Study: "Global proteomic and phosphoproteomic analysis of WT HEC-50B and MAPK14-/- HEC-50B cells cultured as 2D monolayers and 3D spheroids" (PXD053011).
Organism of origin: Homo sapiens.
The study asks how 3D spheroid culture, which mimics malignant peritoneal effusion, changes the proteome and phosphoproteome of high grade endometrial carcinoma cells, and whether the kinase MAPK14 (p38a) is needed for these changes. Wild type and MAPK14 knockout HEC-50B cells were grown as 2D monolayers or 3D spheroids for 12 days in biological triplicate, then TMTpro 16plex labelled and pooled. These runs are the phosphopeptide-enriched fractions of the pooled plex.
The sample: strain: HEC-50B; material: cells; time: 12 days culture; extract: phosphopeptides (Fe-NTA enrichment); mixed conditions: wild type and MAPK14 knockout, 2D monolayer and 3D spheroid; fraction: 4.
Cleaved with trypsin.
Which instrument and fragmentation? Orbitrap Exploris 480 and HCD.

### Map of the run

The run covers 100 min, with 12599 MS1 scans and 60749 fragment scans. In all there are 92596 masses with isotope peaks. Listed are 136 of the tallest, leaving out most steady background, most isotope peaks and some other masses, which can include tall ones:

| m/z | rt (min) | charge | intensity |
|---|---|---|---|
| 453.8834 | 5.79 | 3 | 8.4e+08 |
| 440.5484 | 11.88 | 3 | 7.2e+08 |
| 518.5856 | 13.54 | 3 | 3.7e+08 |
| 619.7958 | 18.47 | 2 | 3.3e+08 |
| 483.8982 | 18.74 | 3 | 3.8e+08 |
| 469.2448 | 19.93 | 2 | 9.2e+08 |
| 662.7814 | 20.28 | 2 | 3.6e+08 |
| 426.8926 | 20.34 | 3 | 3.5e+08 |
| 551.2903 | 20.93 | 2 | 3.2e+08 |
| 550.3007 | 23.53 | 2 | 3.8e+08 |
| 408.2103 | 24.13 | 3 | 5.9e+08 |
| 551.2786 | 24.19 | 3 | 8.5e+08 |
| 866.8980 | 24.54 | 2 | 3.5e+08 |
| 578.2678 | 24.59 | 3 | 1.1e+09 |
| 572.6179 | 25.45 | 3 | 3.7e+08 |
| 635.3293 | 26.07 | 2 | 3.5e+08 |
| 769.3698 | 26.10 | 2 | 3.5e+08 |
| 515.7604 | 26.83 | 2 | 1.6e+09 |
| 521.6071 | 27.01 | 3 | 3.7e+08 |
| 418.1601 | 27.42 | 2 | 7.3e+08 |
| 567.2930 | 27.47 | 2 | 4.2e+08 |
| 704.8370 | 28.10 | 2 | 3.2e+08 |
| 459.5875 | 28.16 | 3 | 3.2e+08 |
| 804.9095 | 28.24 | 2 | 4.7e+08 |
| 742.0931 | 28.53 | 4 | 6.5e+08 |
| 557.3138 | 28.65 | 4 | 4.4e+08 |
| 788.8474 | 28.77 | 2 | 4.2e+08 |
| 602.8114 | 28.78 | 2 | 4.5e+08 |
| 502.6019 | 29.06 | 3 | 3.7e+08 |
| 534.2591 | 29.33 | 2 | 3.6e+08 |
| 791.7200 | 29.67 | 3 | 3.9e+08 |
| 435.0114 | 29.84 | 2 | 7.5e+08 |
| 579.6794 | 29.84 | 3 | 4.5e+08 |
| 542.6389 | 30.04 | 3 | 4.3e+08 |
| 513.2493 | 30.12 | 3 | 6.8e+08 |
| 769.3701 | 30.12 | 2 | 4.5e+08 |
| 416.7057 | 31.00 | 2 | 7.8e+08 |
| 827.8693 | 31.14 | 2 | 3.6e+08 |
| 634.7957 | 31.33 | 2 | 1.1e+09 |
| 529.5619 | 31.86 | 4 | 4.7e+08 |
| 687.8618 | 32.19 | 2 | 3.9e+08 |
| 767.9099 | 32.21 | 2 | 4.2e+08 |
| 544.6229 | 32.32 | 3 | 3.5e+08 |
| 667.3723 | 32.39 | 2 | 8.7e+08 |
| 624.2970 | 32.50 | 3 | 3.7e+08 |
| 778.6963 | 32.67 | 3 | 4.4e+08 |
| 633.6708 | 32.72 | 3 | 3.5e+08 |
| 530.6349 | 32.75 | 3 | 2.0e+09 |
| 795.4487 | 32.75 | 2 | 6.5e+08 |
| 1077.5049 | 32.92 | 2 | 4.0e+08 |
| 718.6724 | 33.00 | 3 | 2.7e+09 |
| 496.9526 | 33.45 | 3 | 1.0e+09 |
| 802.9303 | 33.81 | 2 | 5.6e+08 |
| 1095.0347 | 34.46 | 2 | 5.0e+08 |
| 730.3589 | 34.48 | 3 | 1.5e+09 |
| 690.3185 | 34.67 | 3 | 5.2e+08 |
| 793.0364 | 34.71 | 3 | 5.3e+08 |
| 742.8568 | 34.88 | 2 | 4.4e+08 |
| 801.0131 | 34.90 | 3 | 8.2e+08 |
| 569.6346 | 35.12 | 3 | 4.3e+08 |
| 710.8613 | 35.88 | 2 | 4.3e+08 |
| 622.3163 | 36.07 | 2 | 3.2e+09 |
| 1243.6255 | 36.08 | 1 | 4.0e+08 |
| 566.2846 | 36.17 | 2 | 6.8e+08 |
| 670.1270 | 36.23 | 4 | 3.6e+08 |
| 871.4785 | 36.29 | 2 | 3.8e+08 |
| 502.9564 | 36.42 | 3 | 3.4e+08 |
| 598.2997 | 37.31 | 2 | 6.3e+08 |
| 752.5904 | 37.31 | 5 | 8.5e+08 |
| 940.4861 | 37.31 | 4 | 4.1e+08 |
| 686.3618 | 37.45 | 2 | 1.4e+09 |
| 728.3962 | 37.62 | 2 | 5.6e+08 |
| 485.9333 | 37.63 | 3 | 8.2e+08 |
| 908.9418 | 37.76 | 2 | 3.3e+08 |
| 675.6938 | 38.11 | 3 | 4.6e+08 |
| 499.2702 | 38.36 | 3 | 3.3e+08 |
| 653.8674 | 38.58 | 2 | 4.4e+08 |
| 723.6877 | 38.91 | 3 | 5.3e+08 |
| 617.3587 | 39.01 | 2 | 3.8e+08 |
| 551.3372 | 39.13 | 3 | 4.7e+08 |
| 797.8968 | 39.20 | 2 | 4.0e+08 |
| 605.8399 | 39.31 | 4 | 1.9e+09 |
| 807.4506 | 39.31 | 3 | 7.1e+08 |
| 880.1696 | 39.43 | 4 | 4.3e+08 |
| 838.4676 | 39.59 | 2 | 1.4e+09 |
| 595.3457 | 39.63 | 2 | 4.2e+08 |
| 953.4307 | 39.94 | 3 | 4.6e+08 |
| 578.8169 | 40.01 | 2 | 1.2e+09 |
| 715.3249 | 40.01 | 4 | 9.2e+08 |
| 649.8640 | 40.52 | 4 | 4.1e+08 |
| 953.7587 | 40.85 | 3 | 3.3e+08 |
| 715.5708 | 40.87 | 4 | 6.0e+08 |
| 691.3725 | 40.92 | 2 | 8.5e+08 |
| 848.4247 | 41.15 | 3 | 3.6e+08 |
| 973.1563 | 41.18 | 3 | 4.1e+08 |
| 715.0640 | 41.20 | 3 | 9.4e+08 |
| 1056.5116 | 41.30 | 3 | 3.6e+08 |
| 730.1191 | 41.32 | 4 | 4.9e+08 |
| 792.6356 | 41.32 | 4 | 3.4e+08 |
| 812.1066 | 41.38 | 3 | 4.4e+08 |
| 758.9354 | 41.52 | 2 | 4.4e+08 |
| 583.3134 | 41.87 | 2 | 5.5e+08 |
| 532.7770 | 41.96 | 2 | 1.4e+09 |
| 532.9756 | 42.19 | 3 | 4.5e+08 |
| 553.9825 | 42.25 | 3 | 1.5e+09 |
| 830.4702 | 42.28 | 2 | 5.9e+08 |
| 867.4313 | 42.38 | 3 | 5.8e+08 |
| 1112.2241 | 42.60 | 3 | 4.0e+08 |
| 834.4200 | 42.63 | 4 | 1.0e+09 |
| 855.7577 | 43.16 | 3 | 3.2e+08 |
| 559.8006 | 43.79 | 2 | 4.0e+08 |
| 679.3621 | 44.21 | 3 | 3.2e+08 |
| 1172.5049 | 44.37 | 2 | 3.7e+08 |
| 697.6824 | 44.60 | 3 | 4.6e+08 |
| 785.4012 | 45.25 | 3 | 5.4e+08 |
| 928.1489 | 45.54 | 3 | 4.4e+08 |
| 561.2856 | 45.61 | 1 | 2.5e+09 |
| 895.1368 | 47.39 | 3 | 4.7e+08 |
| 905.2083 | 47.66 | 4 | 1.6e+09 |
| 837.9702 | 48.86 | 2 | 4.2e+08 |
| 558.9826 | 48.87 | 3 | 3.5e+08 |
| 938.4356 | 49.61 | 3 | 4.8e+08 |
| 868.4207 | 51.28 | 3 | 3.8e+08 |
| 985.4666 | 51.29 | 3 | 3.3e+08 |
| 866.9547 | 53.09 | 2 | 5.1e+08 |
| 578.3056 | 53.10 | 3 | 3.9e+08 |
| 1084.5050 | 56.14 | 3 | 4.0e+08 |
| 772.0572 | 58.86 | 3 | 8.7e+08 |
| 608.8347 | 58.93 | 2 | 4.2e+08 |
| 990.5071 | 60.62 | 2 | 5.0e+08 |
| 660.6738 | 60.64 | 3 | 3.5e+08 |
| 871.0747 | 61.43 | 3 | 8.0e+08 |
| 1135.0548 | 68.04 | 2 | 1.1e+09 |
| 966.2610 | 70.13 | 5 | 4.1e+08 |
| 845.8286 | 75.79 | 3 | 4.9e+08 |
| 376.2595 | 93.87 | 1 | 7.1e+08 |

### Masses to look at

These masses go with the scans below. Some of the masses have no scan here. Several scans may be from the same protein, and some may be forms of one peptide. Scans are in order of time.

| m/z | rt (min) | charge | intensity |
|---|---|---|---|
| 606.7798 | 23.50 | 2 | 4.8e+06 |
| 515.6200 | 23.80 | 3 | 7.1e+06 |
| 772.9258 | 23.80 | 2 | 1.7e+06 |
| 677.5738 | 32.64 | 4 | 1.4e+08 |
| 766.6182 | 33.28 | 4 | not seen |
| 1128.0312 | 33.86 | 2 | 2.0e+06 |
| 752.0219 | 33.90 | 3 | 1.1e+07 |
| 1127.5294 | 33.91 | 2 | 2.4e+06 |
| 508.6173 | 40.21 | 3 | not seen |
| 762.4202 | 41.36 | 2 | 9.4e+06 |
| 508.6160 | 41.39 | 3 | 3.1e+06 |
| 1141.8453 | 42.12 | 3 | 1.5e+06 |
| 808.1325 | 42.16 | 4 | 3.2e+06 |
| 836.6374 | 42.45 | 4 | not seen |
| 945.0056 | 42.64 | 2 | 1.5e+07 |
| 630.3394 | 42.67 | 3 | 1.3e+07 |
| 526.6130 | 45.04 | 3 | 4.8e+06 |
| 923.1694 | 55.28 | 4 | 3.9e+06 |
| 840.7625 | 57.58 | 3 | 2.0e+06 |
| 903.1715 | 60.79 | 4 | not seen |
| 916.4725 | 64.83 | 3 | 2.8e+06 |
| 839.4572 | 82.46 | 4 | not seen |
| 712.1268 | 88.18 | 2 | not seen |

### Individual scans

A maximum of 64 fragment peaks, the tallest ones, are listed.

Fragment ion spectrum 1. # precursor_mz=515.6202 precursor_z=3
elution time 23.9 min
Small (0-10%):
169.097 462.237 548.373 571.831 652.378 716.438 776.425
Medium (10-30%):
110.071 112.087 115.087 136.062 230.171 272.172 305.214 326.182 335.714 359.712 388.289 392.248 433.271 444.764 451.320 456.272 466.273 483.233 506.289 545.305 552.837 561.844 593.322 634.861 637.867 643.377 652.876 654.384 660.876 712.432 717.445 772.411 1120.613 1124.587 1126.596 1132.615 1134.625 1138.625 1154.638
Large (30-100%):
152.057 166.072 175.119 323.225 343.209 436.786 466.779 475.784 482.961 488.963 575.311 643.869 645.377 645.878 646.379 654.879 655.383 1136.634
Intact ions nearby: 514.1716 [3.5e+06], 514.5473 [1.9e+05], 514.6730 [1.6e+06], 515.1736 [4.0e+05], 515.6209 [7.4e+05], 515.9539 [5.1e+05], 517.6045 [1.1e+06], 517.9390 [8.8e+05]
Matches:
- (tmtpro)-SNS(ph)PK(tmtpro)PAR [near certain, 98%]
Identified fragments: {"175.12": "y1", "343.21": "y3", "436.79": "y5^2", "392.25": "b1", "506.29": "b2", "326.18": "y3-NH3", "575.31": "b3-H3PO4", "552.84": "b5-H3PO4^2", "482.96": "precursor-H3PO4^3", "112.09": "Imm-R-NH3", "305.21": "cleaved tag"}

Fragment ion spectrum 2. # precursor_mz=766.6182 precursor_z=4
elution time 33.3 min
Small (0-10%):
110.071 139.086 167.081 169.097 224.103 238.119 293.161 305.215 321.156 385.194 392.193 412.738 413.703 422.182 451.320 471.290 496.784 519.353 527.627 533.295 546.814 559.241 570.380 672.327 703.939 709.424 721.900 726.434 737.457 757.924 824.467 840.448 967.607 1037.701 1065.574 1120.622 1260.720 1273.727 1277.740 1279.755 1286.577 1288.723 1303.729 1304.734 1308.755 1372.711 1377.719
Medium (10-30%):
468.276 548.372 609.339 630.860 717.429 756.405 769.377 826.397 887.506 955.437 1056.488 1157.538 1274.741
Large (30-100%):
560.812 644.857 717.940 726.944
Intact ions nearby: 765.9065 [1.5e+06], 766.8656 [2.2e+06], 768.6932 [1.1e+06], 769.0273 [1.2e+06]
Matches:
- (tmtpro)-RHPEPAQPAPGS(ph)PAETTEGPLHC(cam)SR [near certain, 99%]
Identified fragments: {"422.18": "y3", "559.24": "y4", "672.33": "y5", "769.38": "y6", "385.19": "y6^2", "826.40": "y7", "413.70": "y7^2", "955.44": "y8", "1056.49": "y9", "1157.54": "y10", "1286.58": "y11", "824.47": "b4", "412.74": "b4^2", "496.78": "b6^2", "1120.62": "b7", "560.81": "b7^2", "609.34": "b8^2", "644.86": "b9^2", "721.90": "b11^2", "756.41": "b12-H3PO4^2", "840.45": "b14-H3PO4^2", "570.38": "a2", "169.10": "int PA", "110.07": "Imm-H", "305.22": "cleaved tag"}

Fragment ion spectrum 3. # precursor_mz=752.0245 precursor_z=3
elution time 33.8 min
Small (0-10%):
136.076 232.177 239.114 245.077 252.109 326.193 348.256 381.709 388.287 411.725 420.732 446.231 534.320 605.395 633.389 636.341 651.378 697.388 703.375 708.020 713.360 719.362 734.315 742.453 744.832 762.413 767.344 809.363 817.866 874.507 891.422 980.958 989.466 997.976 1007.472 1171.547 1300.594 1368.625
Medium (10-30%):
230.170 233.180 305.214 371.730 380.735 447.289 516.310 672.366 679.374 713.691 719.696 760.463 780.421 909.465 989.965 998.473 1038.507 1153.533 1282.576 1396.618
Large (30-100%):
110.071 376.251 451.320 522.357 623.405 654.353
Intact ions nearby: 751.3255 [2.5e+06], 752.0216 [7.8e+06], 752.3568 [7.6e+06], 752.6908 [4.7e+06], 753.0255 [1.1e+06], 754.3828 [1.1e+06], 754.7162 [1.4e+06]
Matches:
- (tmtpro)-AASYT(ph)EEDENHTAK(tmtpro) [very likely, 95%]
Identified fragments: {"451.32": "y1", "522.36": "y2", "623.41": "y3", "760.46": "y4", "380.74": "y4^2", "874.51": "y5", "376.25": "b1", "447.29": "b2", "534.32": "b3", "697.39": "b4", "605.40": "y3-H2O", "742.45": "y4-H2O", "371.73": "y4-H2O^2", "516.31": "b3-H2O", "679.37": "b4-H2O", "780.42": "b5-H3PO4", "909.47": "b6-H3PO4", "1038.51": "b7-H3PO4", "1153.53": "b8-H3PO4", "1282.58": "b9-H3PO4", "1396.62": "b10-H3PO4", "767.34": "b11-H3PO4^2", "817.87": "b12-H3PO4^2", "348.26": "a1", "719.36": "precursor-H3PO4^3", "239.11": "int HT", "245.08": "int ED", "252.11": "int NH", "110.07": "Imm-H", "136.08": "Imm-Y", "305.21": "cleaved tag", "719.70": "precursor-H3PO4^3+i"}

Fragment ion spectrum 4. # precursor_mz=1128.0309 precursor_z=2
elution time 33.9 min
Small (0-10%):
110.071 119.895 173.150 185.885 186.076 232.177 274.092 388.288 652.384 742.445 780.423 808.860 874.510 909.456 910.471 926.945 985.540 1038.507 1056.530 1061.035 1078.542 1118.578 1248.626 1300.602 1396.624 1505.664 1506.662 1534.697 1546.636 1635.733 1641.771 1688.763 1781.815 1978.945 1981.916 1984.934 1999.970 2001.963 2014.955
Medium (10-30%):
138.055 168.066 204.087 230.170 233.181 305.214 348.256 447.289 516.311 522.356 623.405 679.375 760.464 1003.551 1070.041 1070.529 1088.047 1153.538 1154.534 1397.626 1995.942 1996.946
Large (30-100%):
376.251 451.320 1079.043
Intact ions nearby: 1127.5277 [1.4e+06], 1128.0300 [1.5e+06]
Matches:
- (tmtpro)-AAS(ph)YTEEDENHTAK(tmtpro) as its M+1 isotope [very likely, 95%]
Identified fragments: {"451.32": "y1", "522.36": "y2", "623.41": "y3", "760.46": "y4", "874.51": "y5", "1003.55": "y6", "1118.58": "y7", "376.25": "b1", "447.29": "b2", "985.54": "y6-H2O", "516.31": "b3-H3PO4", "679.38": "b4-H3PO4", "780.42": "b5-H3PO4", "909.46": "b6-H3PO4", "1038.51": "b7-H3PO4", "1153.54": "b8-H3PO4", "1396.62": "b10-H3PO4", "348.26": "a1", "1078.54": "precursor-H3PO4^2", "110.07": "Imm-H", "305.21": "cleaved tag", "1079.04": "precursor-H3PO4^2+i", "1154.53": "b8-H3PO4+i", "1397.63": "b10-H3PO4+i"}

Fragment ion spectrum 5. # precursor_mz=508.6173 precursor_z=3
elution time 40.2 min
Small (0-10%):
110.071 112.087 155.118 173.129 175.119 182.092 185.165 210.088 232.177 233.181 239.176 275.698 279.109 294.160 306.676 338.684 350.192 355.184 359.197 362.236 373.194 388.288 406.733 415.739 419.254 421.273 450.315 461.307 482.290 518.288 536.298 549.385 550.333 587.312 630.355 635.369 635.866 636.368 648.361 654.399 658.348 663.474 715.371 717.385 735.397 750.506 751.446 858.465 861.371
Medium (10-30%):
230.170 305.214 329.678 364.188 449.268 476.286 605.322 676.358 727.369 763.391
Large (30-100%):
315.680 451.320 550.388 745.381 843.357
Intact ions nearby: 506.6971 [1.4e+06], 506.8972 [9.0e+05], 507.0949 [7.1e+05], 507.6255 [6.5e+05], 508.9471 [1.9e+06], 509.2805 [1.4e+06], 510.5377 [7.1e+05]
Matches:
- (tmtpro)-GSSS(ph)ASIVK(tmtpro) [very likely, 90%]
- (tmtpro)-GSS(ph)SASIVK(tmtpro) [long shot, 5%]
The peaks do not settle the modification site.
Identified fragments under the best match: {"451.32": "y1", "550.39": "y2", "275.70": "y2^2", "663.47": "y3", "750.51": "y4", "359.20": "y7^3", "362.24": "b1", "449.27": "b2", "536.30": "b3", "861.37": "b6", "518.29": "b3-H2O", "605.32": "b4-H3PO4", "676.36": "b5-H3PO4", "763.39": "b6-H3PO4", "843.36": "b6-H2O", "421.27": "a2", "305.21": "cleaved tag"}

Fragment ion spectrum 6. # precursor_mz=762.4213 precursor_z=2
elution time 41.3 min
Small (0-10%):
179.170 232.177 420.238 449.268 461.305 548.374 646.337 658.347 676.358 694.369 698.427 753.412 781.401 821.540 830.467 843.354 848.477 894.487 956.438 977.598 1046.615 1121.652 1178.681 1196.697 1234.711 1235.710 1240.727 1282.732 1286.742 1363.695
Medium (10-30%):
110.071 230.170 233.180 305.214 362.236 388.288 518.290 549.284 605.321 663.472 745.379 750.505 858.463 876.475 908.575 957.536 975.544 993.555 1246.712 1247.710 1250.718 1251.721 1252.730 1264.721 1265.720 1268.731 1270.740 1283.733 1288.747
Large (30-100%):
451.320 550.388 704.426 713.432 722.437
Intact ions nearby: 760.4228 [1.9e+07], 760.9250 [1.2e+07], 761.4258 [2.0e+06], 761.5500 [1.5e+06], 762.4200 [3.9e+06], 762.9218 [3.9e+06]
Same neutral mass as scan 5, at another charge. A modification may sit on another residue here, which would move the fragments between the two sites. Recurring here: that scan's b1, b2, y1, y2, y3 and y4.
Matches:
- (tmtpro)-GSS(ph)SASIVK(tmtpro) [very likely, 95%]
Identified fragments: {"451.32": "y1", "550.39": "y2", "663.47": "y3", "750.51": "y4", "821.54": "y5", "908.58": "y6", "362.24": "b1", "449.27": "b2", "977.60": "y7-H3PO4", "518.29": "b3-H3PO4", "605.32": "b4-H3PO4", "676.36": "b5-H3PO4", "843.35": "b6-H2O", "876.48": "b7-H3PO4", "956.44": "b7-H2O", "975.54": "b8-H3PO4", "713.43": "precursor-H3PO4^2", "753.41": "precursor-H2O^2", "305.21": "cleaved tag"}

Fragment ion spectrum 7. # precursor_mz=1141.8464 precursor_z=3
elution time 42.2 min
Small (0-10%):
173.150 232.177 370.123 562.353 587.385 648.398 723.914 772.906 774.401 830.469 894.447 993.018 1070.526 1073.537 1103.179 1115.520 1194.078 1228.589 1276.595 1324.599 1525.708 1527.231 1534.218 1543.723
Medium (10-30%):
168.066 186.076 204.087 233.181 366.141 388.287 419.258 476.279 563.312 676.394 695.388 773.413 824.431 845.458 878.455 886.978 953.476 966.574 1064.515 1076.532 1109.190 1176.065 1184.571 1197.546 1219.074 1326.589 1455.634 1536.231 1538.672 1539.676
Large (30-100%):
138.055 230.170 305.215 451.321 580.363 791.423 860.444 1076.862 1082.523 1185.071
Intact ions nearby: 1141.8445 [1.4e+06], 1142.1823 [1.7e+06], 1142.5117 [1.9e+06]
Matches:
- (tmtpro)-NGSLDS(ph)PGK(tmtpro)QDT(ph)EEDEEEDEK(tmtpro) [near certain, 99%]
Identified fragments: {"451.32": "y1", "580.36": "y2", "695.39": "y3", "824.43": "y4", "953.48": "y5", "1082.52": "y6", "1197.55": "y7", "1326.59": "y8", "1455.63": "y9", "419.26": "b1", "476.28": "b2", "563.31": "b3", "676.39": "b4", "791.42": "b5", "772.91": "b9^2", "894.45": "b11^2", "562.35": "y2-H2O", "1064.52": "y6-H2O", "1538.67": "y10-H3PO4", "1184.57": "y15-H3PO4^2", "773.41": "b5-H2O", "774.40": "b5-NH3", "860.44": "b6-H3PO4", "723.91": "b9-H3PO4^2", "845.46": "b11-H3PO4^2", "648.40": "a4", "1109.19": "precursor-H3PO4^3", "587.39": "int PGK(tmtpro)", "830.47": "int PGK(tmtpro)QD", "305.22": "cleaved tag", "1185.07": "y15-H3PO4^2+i", "1539.68": "y10-H3PO4+i"}

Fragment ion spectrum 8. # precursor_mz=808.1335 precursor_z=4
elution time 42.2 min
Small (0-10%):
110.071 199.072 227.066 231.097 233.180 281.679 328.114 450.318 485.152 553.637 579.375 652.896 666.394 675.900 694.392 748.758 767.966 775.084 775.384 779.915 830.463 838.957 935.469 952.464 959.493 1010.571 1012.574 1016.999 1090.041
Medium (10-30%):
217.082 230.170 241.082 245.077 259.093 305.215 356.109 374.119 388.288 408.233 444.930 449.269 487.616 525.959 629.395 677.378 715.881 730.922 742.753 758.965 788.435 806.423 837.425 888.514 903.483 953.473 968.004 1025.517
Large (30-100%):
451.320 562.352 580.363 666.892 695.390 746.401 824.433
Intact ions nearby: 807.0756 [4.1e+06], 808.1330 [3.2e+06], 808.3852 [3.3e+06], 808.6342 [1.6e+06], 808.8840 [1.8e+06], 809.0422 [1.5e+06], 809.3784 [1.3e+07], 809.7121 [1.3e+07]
Compared with scan 7, the neutral mass is about 194.01 Da lighter. Recurring here: that scan's y1, y2, y3, y4 and y5.
Matches:
- (tmtpro)-GSLDS(ph)PGK(tmtpro)QDTEEDEEEDEK(tmtpro) [near certain, 99%]
Identified fragments: {"451.32": "y1", "580.36": "y2", "695.39": "y3", "824.43": "y4", "953.47": "y5", "449.27": "b2", "562.35": "b3", "677.38": "b4", "715.88": "b8^2", "779.92": "b9^2", "837.43": "b10^2", "952.46": "b12^2", "1017.00": "b13^2", "281.68": "y2-H2O^2", "806.42": "y4-H2O", "935.47": "y5-H2O", "746.40": "b5-H3PO4", "666.89": "b8-H3PO4^2", "730.92": "b9-H3PO4^2", "788.44": "b10-H3PO4^2", "838.96": "b11-H3PO4^2", "903.48": "b12-H3PO4^2", "968.00": "b13-H3PO4^2", "1025.52": "b14-H3PO4^2", "1090.04": "b15-H3PO4^2", "199.07": "int DT-H2O", "217.08": "int DT", "227.07": "int ED-H2O", "231.10": "int TE", "241.08": "int EE-H2O", "245.08": "int ED", "259.09": "int EE", "356.11": "int EED-H2O", "374.12": "int EED", "305.22": "cleaved tag"}

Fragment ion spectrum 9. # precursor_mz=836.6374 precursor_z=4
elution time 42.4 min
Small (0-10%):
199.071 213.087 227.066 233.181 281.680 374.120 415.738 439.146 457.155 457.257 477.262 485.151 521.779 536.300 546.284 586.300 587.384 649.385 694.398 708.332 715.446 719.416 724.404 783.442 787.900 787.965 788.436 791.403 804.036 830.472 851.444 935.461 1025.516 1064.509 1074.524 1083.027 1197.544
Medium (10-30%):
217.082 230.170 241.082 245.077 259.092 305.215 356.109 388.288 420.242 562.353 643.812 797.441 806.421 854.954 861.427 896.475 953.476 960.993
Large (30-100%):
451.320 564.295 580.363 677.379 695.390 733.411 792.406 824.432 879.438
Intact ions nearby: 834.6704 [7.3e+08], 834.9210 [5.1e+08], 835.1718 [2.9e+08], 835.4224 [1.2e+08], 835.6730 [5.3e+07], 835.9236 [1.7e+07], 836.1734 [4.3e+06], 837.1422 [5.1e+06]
Against scan 7, the neutral mass is about 80.00 Da lighter. The peaks in common include scan 7's y1, y2, y3, y4, y5 and y7.
Matches:
- (tmtpro)-NGSLDS(ph)PGK(tmtpro)QDTEEDEEEDEK(tmtpro) [likely, 70%]
- (tmtpro)-NGSLDSPGK(tmtpro)QDT(ph)EEDEEEDEK(tmtpro) [long shot, 15%]
- other [long shot, 15%]
The peaks do not settle the modification site.
Identified fragments under the best match: {"451.32": "y1", "580.36": "y2", "695.39": "y3", "824.43": "y4", "953.48": "y5", "1197.54": "y7", "562.35": "y2-H2O", "281.68": "y2-H2O^2", "677.38": "y3-H2O", "806.42": "y4-H2O", "935.46": "y5-H2O", "1064.51": "y6-H2O", "546.28": "b3-NH3", "356.11": "int EED-H2O", "374.12": "int EED", "587.38": "int PGK(tmtpro)", "715.45": "int PGK(tmtpro)Q", "830.47": "int PGK(tmtpro)QD", "305.22": "cleaved tag"}

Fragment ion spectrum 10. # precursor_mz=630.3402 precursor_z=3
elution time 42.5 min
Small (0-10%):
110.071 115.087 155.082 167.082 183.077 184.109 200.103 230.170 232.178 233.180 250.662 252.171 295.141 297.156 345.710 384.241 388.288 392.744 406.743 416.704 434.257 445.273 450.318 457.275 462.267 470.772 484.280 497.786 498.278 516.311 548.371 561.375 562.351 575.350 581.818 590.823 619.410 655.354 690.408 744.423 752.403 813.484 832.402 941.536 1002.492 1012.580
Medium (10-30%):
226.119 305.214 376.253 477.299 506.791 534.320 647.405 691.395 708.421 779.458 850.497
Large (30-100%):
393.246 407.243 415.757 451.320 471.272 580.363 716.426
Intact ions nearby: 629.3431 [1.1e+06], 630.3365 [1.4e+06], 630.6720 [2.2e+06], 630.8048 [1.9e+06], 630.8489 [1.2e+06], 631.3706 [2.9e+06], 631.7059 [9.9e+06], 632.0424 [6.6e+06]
Matches:
- (tmtpro)-ATGLS(ph)PQAAQEK(tmtpro) [near certain, 99%]
Identified fragments: {"451.32": "y1", "580.36": "y2", "708.42": "y3", "779.46": "y4", "850.50": "y5", "376.25": "b1", "477.30": "b2", "534.32": "b3", "647.41": "b4", "562.35": "y2-H2O", "690.41": "y3-H2O", "691.40": "y3-NH3", "345.71": "y3-H2O^2", "516.31": "b3-H2O", "716.43": "b5-H3PO4", "813.48": "b6-H3PO4", "941.54": "b7-H3PO4", "1012.58": "b8-H3PO4", "619.41": "a4", "297.16": "int PQA", "305.21": "cleaved tag"}

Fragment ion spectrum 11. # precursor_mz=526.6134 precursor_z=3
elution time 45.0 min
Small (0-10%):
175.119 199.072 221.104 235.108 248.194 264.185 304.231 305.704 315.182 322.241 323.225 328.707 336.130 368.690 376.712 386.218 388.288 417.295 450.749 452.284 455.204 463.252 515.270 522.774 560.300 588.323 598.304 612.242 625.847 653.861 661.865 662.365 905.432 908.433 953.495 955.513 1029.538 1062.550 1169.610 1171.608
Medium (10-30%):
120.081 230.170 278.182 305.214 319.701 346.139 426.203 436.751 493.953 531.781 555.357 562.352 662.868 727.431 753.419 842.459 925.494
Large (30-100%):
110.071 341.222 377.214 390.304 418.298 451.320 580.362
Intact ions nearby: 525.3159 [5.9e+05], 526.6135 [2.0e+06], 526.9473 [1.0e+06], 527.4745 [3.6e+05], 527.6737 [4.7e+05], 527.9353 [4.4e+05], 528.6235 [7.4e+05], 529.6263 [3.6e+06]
Matches:
- (tmtpro)-IHT(ph)DFEK(tmtpro) [near certain, 99%]
Identified fragments: {"451.32": "y1", "580.36": "y2", "727.43": "y3", "842.46": "y4", "418.30": "b1", "555.36": "b2", "278.18": "b2^2", "368.69": "b3^2", "426.20": "b4^2", "562.35": "y2-H2O", "925.49": "y5-H3PO4", "463.25": "y5-H3PO4^2", "1062.55": "y6-H3PO4", "531.78": "y6-H3PO4^2", "319.70": "b3-H3PO4^2", "753.42": "b4-H3PO4", "377.21": "b4-H3PO4^2", "450.75": "b5-H3PO4^2", "1029.54": "b6-H3PO4", "515.27": "b6-H3PO4^2", "390.30": "a1", "493.95": "precursor-H3PO4^3", "110.07": "Imm-H", "120.08": "Imm-F", "305.21": "cleaved tag"}

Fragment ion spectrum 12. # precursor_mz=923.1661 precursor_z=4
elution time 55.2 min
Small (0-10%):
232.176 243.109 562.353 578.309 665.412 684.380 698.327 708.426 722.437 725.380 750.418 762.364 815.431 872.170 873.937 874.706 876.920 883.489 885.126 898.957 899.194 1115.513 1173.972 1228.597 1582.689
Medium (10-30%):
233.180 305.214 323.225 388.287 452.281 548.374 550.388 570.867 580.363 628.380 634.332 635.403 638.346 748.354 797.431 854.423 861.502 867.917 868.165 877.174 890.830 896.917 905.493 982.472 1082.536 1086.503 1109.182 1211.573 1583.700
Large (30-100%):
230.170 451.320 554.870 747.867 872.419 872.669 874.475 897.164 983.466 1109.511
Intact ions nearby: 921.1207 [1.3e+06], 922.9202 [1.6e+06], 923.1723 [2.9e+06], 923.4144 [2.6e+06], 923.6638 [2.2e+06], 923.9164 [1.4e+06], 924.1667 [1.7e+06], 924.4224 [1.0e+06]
Matches:
- (tmtpro)-FGES(ph)EEVEMEVES(ph)DEEDDK(tmtpro)QEK(tmtpro) [very likely, 90%]
Identified fragments: {"451.32": "y1", "580.36": "y2", "708.43": "y3", "570.87": "y4^2", "628.38": "y5^2", "750.42": "y7^2", "452.28": "b1", "638.35": "b3", "562.35": "y2-H2O", "305.21": "cleaved tag"}

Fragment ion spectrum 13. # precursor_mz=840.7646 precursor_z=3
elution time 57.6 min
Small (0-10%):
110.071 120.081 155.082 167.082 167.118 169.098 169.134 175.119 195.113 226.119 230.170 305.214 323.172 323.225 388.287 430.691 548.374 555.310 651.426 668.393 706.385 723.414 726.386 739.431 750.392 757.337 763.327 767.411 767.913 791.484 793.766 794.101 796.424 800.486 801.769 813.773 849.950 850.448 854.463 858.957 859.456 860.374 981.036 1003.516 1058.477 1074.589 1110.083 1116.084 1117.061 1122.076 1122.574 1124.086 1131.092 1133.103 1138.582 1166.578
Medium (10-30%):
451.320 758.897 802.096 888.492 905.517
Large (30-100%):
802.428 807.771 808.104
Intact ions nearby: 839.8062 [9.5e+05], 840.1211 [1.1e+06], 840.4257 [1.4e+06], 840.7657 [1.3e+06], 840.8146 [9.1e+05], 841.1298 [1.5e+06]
Matches:
- (tmtpro)-FRDLS(ph)PPRYDSLVQSQAR as its M+1 isotope [very likely, 90%]
Identified fragments: {"175.12": "y1", "888.49": "y8", "1003.52": "y9", "1166.58": "y10", "723.41": "b3", "750.39": "y13-NH3^2", "849.95": "y15-H3PO4^2", "706.39": "b3-NH3", "905.52": "b5-H3PO4", "767.41": "b10-H3PO4^2", "981.04": "b14-H3PO4^2", "1124.09": "b17-H3PO4^2", "807.77": "precursor-H3PO4^3", "120.08": "Imm-F", "305.21": "cleaved tag", "767.91": "b10-H3PO4^2+i", "808.10": "precursor-H3PO4^3+i", "850.45": "y15-H3PO4^2+i"}

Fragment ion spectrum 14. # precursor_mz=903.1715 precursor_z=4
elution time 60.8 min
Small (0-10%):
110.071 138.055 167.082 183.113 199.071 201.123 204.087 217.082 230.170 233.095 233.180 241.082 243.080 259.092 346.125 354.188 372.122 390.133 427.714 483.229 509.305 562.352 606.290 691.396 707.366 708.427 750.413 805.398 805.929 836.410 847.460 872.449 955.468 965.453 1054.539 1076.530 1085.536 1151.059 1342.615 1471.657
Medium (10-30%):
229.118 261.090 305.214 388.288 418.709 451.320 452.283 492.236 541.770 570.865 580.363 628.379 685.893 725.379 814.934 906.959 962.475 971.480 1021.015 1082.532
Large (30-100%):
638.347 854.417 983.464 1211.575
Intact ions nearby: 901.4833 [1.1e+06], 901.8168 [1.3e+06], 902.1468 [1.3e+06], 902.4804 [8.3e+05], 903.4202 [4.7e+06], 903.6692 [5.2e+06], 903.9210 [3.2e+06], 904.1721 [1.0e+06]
Relative to scan 12, the neutral mass is about 79.98 Da lighter. Shared peaks include scan 12's b1, b3, y1, y2, y3, y4^2, y5^2 and y7^2.
Matches:
- (tmtpro)-FGESEEVEMEVES(ph)DEEDDK(tmtpro)QEK(tmtpro) [near certain, 99%]
Identified fragments: {"451.32": "y1", "580.36": "y2", "708.43": "y3", "570.87": "y4^2", "628.38": "y5^2", "685.89": "y6^2", "750.41": "y7^2", "814.93": "y8^2", "872.45": "y9^2", "452.28": "b1", "509.31": "b2", "638.35": "b3", "725.38": "b4", "854.42": "b5", "983.46": "b6", "1082.53": "b7", "1211.58": "b8", "1342.62": "b9", "1471.66": "b10", "562.35": "y2-H2O", "691.40": "y3-NH3", "805.93": "y8-H2O^2", "906.96": "y10-H3PO4^2", "971.48": "y11-H3PO4^2", "1021.02": "y12-H3PO4^2", "1085.54": "y13-H3PO4^2", "1151.06": "y14-H3PO4^2", "707.37": "b4-H2O", "836.41": "b5-H2O", "965.45": "b6-H2O", "955.47": "a6", "1054.54": "a7", "199.07": "int ES-H2O", "201.12": "int EV-CO", "217.08": "int ES", "229.12": "int EV", "233.10": "int EM-CO", "241.08": "int EE-H2O", "243.08": "int EM-H2O", "259.09": "int EE", "261.09": "int EM", "346.13": "int ESE", "372.12": "int EME-H2O", "390.13": "int EME", "305.21": "cleaved tag"}

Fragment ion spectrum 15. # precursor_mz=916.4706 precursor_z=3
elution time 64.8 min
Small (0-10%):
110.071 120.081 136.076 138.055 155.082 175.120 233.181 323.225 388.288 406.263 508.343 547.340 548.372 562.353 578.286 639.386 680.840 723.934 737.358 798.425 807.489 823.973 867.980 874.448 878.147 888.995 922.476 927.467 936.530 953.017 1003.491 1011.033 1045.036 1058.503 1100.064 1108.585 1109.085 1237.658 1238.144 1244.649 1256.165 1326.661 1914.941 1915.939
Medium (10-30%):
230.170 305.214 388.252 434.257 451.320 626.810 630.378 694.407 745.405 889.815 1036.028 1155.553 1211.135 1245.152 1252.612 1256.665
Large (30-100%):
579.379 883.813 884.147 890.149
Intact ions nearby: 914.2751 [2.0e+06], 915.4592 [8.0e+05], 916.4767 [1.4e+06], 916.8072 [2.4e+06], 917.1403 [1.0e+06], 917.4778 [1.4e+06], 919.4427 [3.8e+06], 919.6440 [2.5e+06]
Matches:
- (tmtpro)-ELT(ph)DEEAERLQLEIDQK(tmtpro) [near certain, 99%]
Identified fragments: {"451.32": "y1", "579.38": "y2", "694.41": "y3", "807.49": "y4", "936.53": "y5", "723.93": "y9^2", "823.97": "y11^2", "953.02": "y13^2", "434.26": "b1", "547.34": "b2", "562.35": "y2-NH3", "1108.59": "y16-H3PO4^2", "630.38": "b3-H3PO4", "745.41": "b4-H3PO4", "874.45": "b5-H3PO4", "1003.49": "b6-H3PO4", "1036.03": "b15-H3PO4^2", "1100.06": "b16-H3PO4^2", "406.26": "a1", "883.81": "precursor-H3PO4^3", "305.21": "cleaved tag", "884.15": "precursor-H3PO4^3+i", "1109.09": "y16-H3PO4^2+i"}

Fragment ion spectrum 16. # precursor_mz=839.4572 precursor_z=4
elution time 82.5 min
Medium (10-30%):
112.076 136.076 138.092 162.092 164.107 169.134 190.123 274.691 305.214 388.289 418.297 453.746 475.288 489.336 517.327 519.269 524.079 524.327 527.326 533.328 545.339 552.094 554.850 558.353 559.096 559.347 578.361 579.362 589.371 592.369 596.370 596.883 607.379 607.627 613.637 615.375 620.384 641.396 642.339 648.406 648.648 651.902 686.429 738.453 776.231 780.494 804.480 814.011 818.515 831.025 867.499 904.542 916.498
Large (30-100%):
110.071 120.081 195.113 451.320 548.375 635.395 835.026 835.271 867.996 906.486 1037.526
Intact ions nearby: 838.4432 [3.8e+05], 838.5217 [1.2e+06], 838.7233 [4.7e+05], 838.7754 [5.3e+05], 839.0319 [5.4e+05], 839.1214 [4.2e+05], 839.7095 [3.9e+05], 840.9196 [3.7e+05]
Matches:
- (tmtpro)-IADTSNMLLFIPGC(cam)K(tmtpro)T(ph)PDQLK(tmtpro) [very likely, 90%]
Identified fragments: {"451.32": "y1", "904.54": "y5", "418.30": "b1", "489.34": "b2", "906.49": "b6", "1037.53": "b7", "867.50": "y10-H3PO4^2", "120.08": "Imm-F", "305.21": "cleaved tag", "868.00": "y10-H3PO4^2+i"}

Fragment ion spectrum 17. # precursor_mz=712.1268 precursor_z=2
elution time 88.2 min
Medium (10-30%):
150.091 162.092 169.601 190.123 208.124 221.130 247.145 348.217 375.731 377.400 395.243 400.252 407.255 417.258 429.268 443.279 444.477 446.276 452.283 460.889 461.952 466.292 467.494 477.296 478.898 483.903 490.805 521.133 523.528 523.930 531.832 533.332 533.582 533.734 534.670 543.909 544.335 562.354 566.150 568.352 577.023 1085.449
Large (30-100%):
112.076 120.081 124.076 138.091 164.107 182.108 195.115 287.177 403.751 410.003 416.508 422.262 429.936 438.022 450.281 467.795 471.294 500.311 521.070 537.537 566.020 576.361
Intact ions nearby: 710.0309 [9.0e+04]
Matches: unidentified

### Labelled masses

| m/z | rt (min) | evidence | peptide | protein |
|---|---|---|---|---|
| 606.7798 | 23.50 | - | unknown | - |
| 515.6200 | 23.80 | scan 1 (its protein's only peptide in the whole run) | (tmtpro)-SNS(ph)PK(tmtpro)PAR | TRIM37 (rests on one peptide) |
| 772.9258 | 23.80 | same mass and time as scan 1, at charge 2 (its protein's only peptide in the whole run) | (tmtpro)-SNS(ph)PK(tmtpro)PAR | TRIM37 (rests on one peptide) |
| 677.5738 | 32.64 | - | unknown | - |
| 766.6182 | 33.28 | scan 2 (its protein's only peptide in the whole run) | (tmtpro)-RHPEPAQPAPGS(ph)PAETTEGPLHC(cam)SR | ZNF142 (rests on one peptide) |
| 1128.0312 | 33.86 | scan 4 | (tmtpro)-AAS(ph)YTEEDENHTAK(tmtpro) as its M+1 isotope | DSG2 |
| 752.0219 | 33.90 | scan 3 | (tmtpro)-AASYT(ph)EEDENHTAK(tmtpro) | DSG2 |
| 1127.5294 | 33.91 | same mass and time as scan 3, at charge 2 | (tmtpro)-AASYT(ph)EEDENHTAK(tmtpro) | DSG2 |
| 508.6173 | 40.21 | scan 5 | (tmtpro)-GSSS(ph)ASIVK(tmtpro) (site uncertain) | DSG2 |
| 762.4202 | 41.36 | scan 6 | (tmtpro)-GSS(ph)SASIVK(tmtpro) | DSG2 |
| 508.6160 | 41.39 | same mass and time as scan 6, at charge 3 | (tmtpro)-GSS(ph)SASIVK(tmtpro) | DSG2 |
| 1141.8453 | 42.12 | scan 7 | (tmtpro)-NGSLDS(ph)PGK(tmtpro)QDT(ph)EEDEEEDEK(tmtpro) | NUDC |
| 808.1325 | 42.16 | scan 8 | (tmtpro)-GSLDS(ph)PGK(tmtpro)QDTEEDEEEDEK(tmtpro) | NUDC |
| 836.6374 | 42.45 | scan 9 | (tmtpro)-NGSLDS(ph)PGK(tmtpro)QDTEEDEEEDEK(tmtpro) (site uncertain) | NUDC |
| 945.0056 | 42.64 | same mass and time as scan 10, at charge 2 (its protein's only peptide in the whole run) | (tmtpro)-ATGLS(ph)PQAAQEK(tmtpro) | ZKSCAN1 (rests on one peptide) |
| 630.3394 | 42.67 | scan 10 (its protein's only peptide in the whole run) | (tmtpro)-ATGLS(ph)PQAAQEK(tmtpro) | ZKSCAN1 (rests on one peptide) |
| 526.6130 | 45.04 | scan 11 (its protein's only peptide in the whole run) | (tmtpro)-IHT(ph)DFEK(tmtpro) | OLA1 (rests on one peptide) |
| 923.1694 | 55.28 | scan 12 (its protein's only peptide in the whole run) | (tmtpro)-FGES(ph)EEVEMEVES(ph)DEEDDK(tmtpro)QEK(tmtpro) | SF3A1 (rests on one peptide) |
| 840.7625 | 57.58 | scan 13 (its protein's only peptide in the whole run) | (tmtpro)-FRDLS(ph)PPRYDSLVQSQAR as its M+1 isotope | CDK5RAP2 (rests on one peptide) |
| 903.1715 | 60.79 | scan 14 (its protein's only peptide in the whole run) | (tmtpro)-FGESEEVEMEVES(ph)DEEDDK(tmtpro)QEK(tmtpro) | SF3A1 (rests on one peptide) |
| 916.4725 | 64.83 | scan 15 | (tmtpro)-ELT(ph)DEEAERLQLEIDQK(tmtpro) | NUDC |
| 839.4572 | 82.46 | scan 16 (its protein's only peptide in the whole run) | (tmtpro)-IADTSNMLLFIPGC(cam)K(tmtpro)T(ph)PDQLK(tmtpro) | DSCC1 (rests on one peptide) |
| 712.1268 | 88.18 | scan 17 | unknown | - |

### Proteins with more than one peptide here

- Scans 3, 4, 5 and 6: 2 peptides of Desmoglein-2 (DSG2, Q14126). These scans cover residues 698-706 and 780-793 of its 1118 residues.
- Scans 7, 8, 9 and 15: 3 peptides of Nuclear migration protein nudC (NUDC, Q9Y266). These scans cover residues 106-122 and 134-154 of its 331 residues.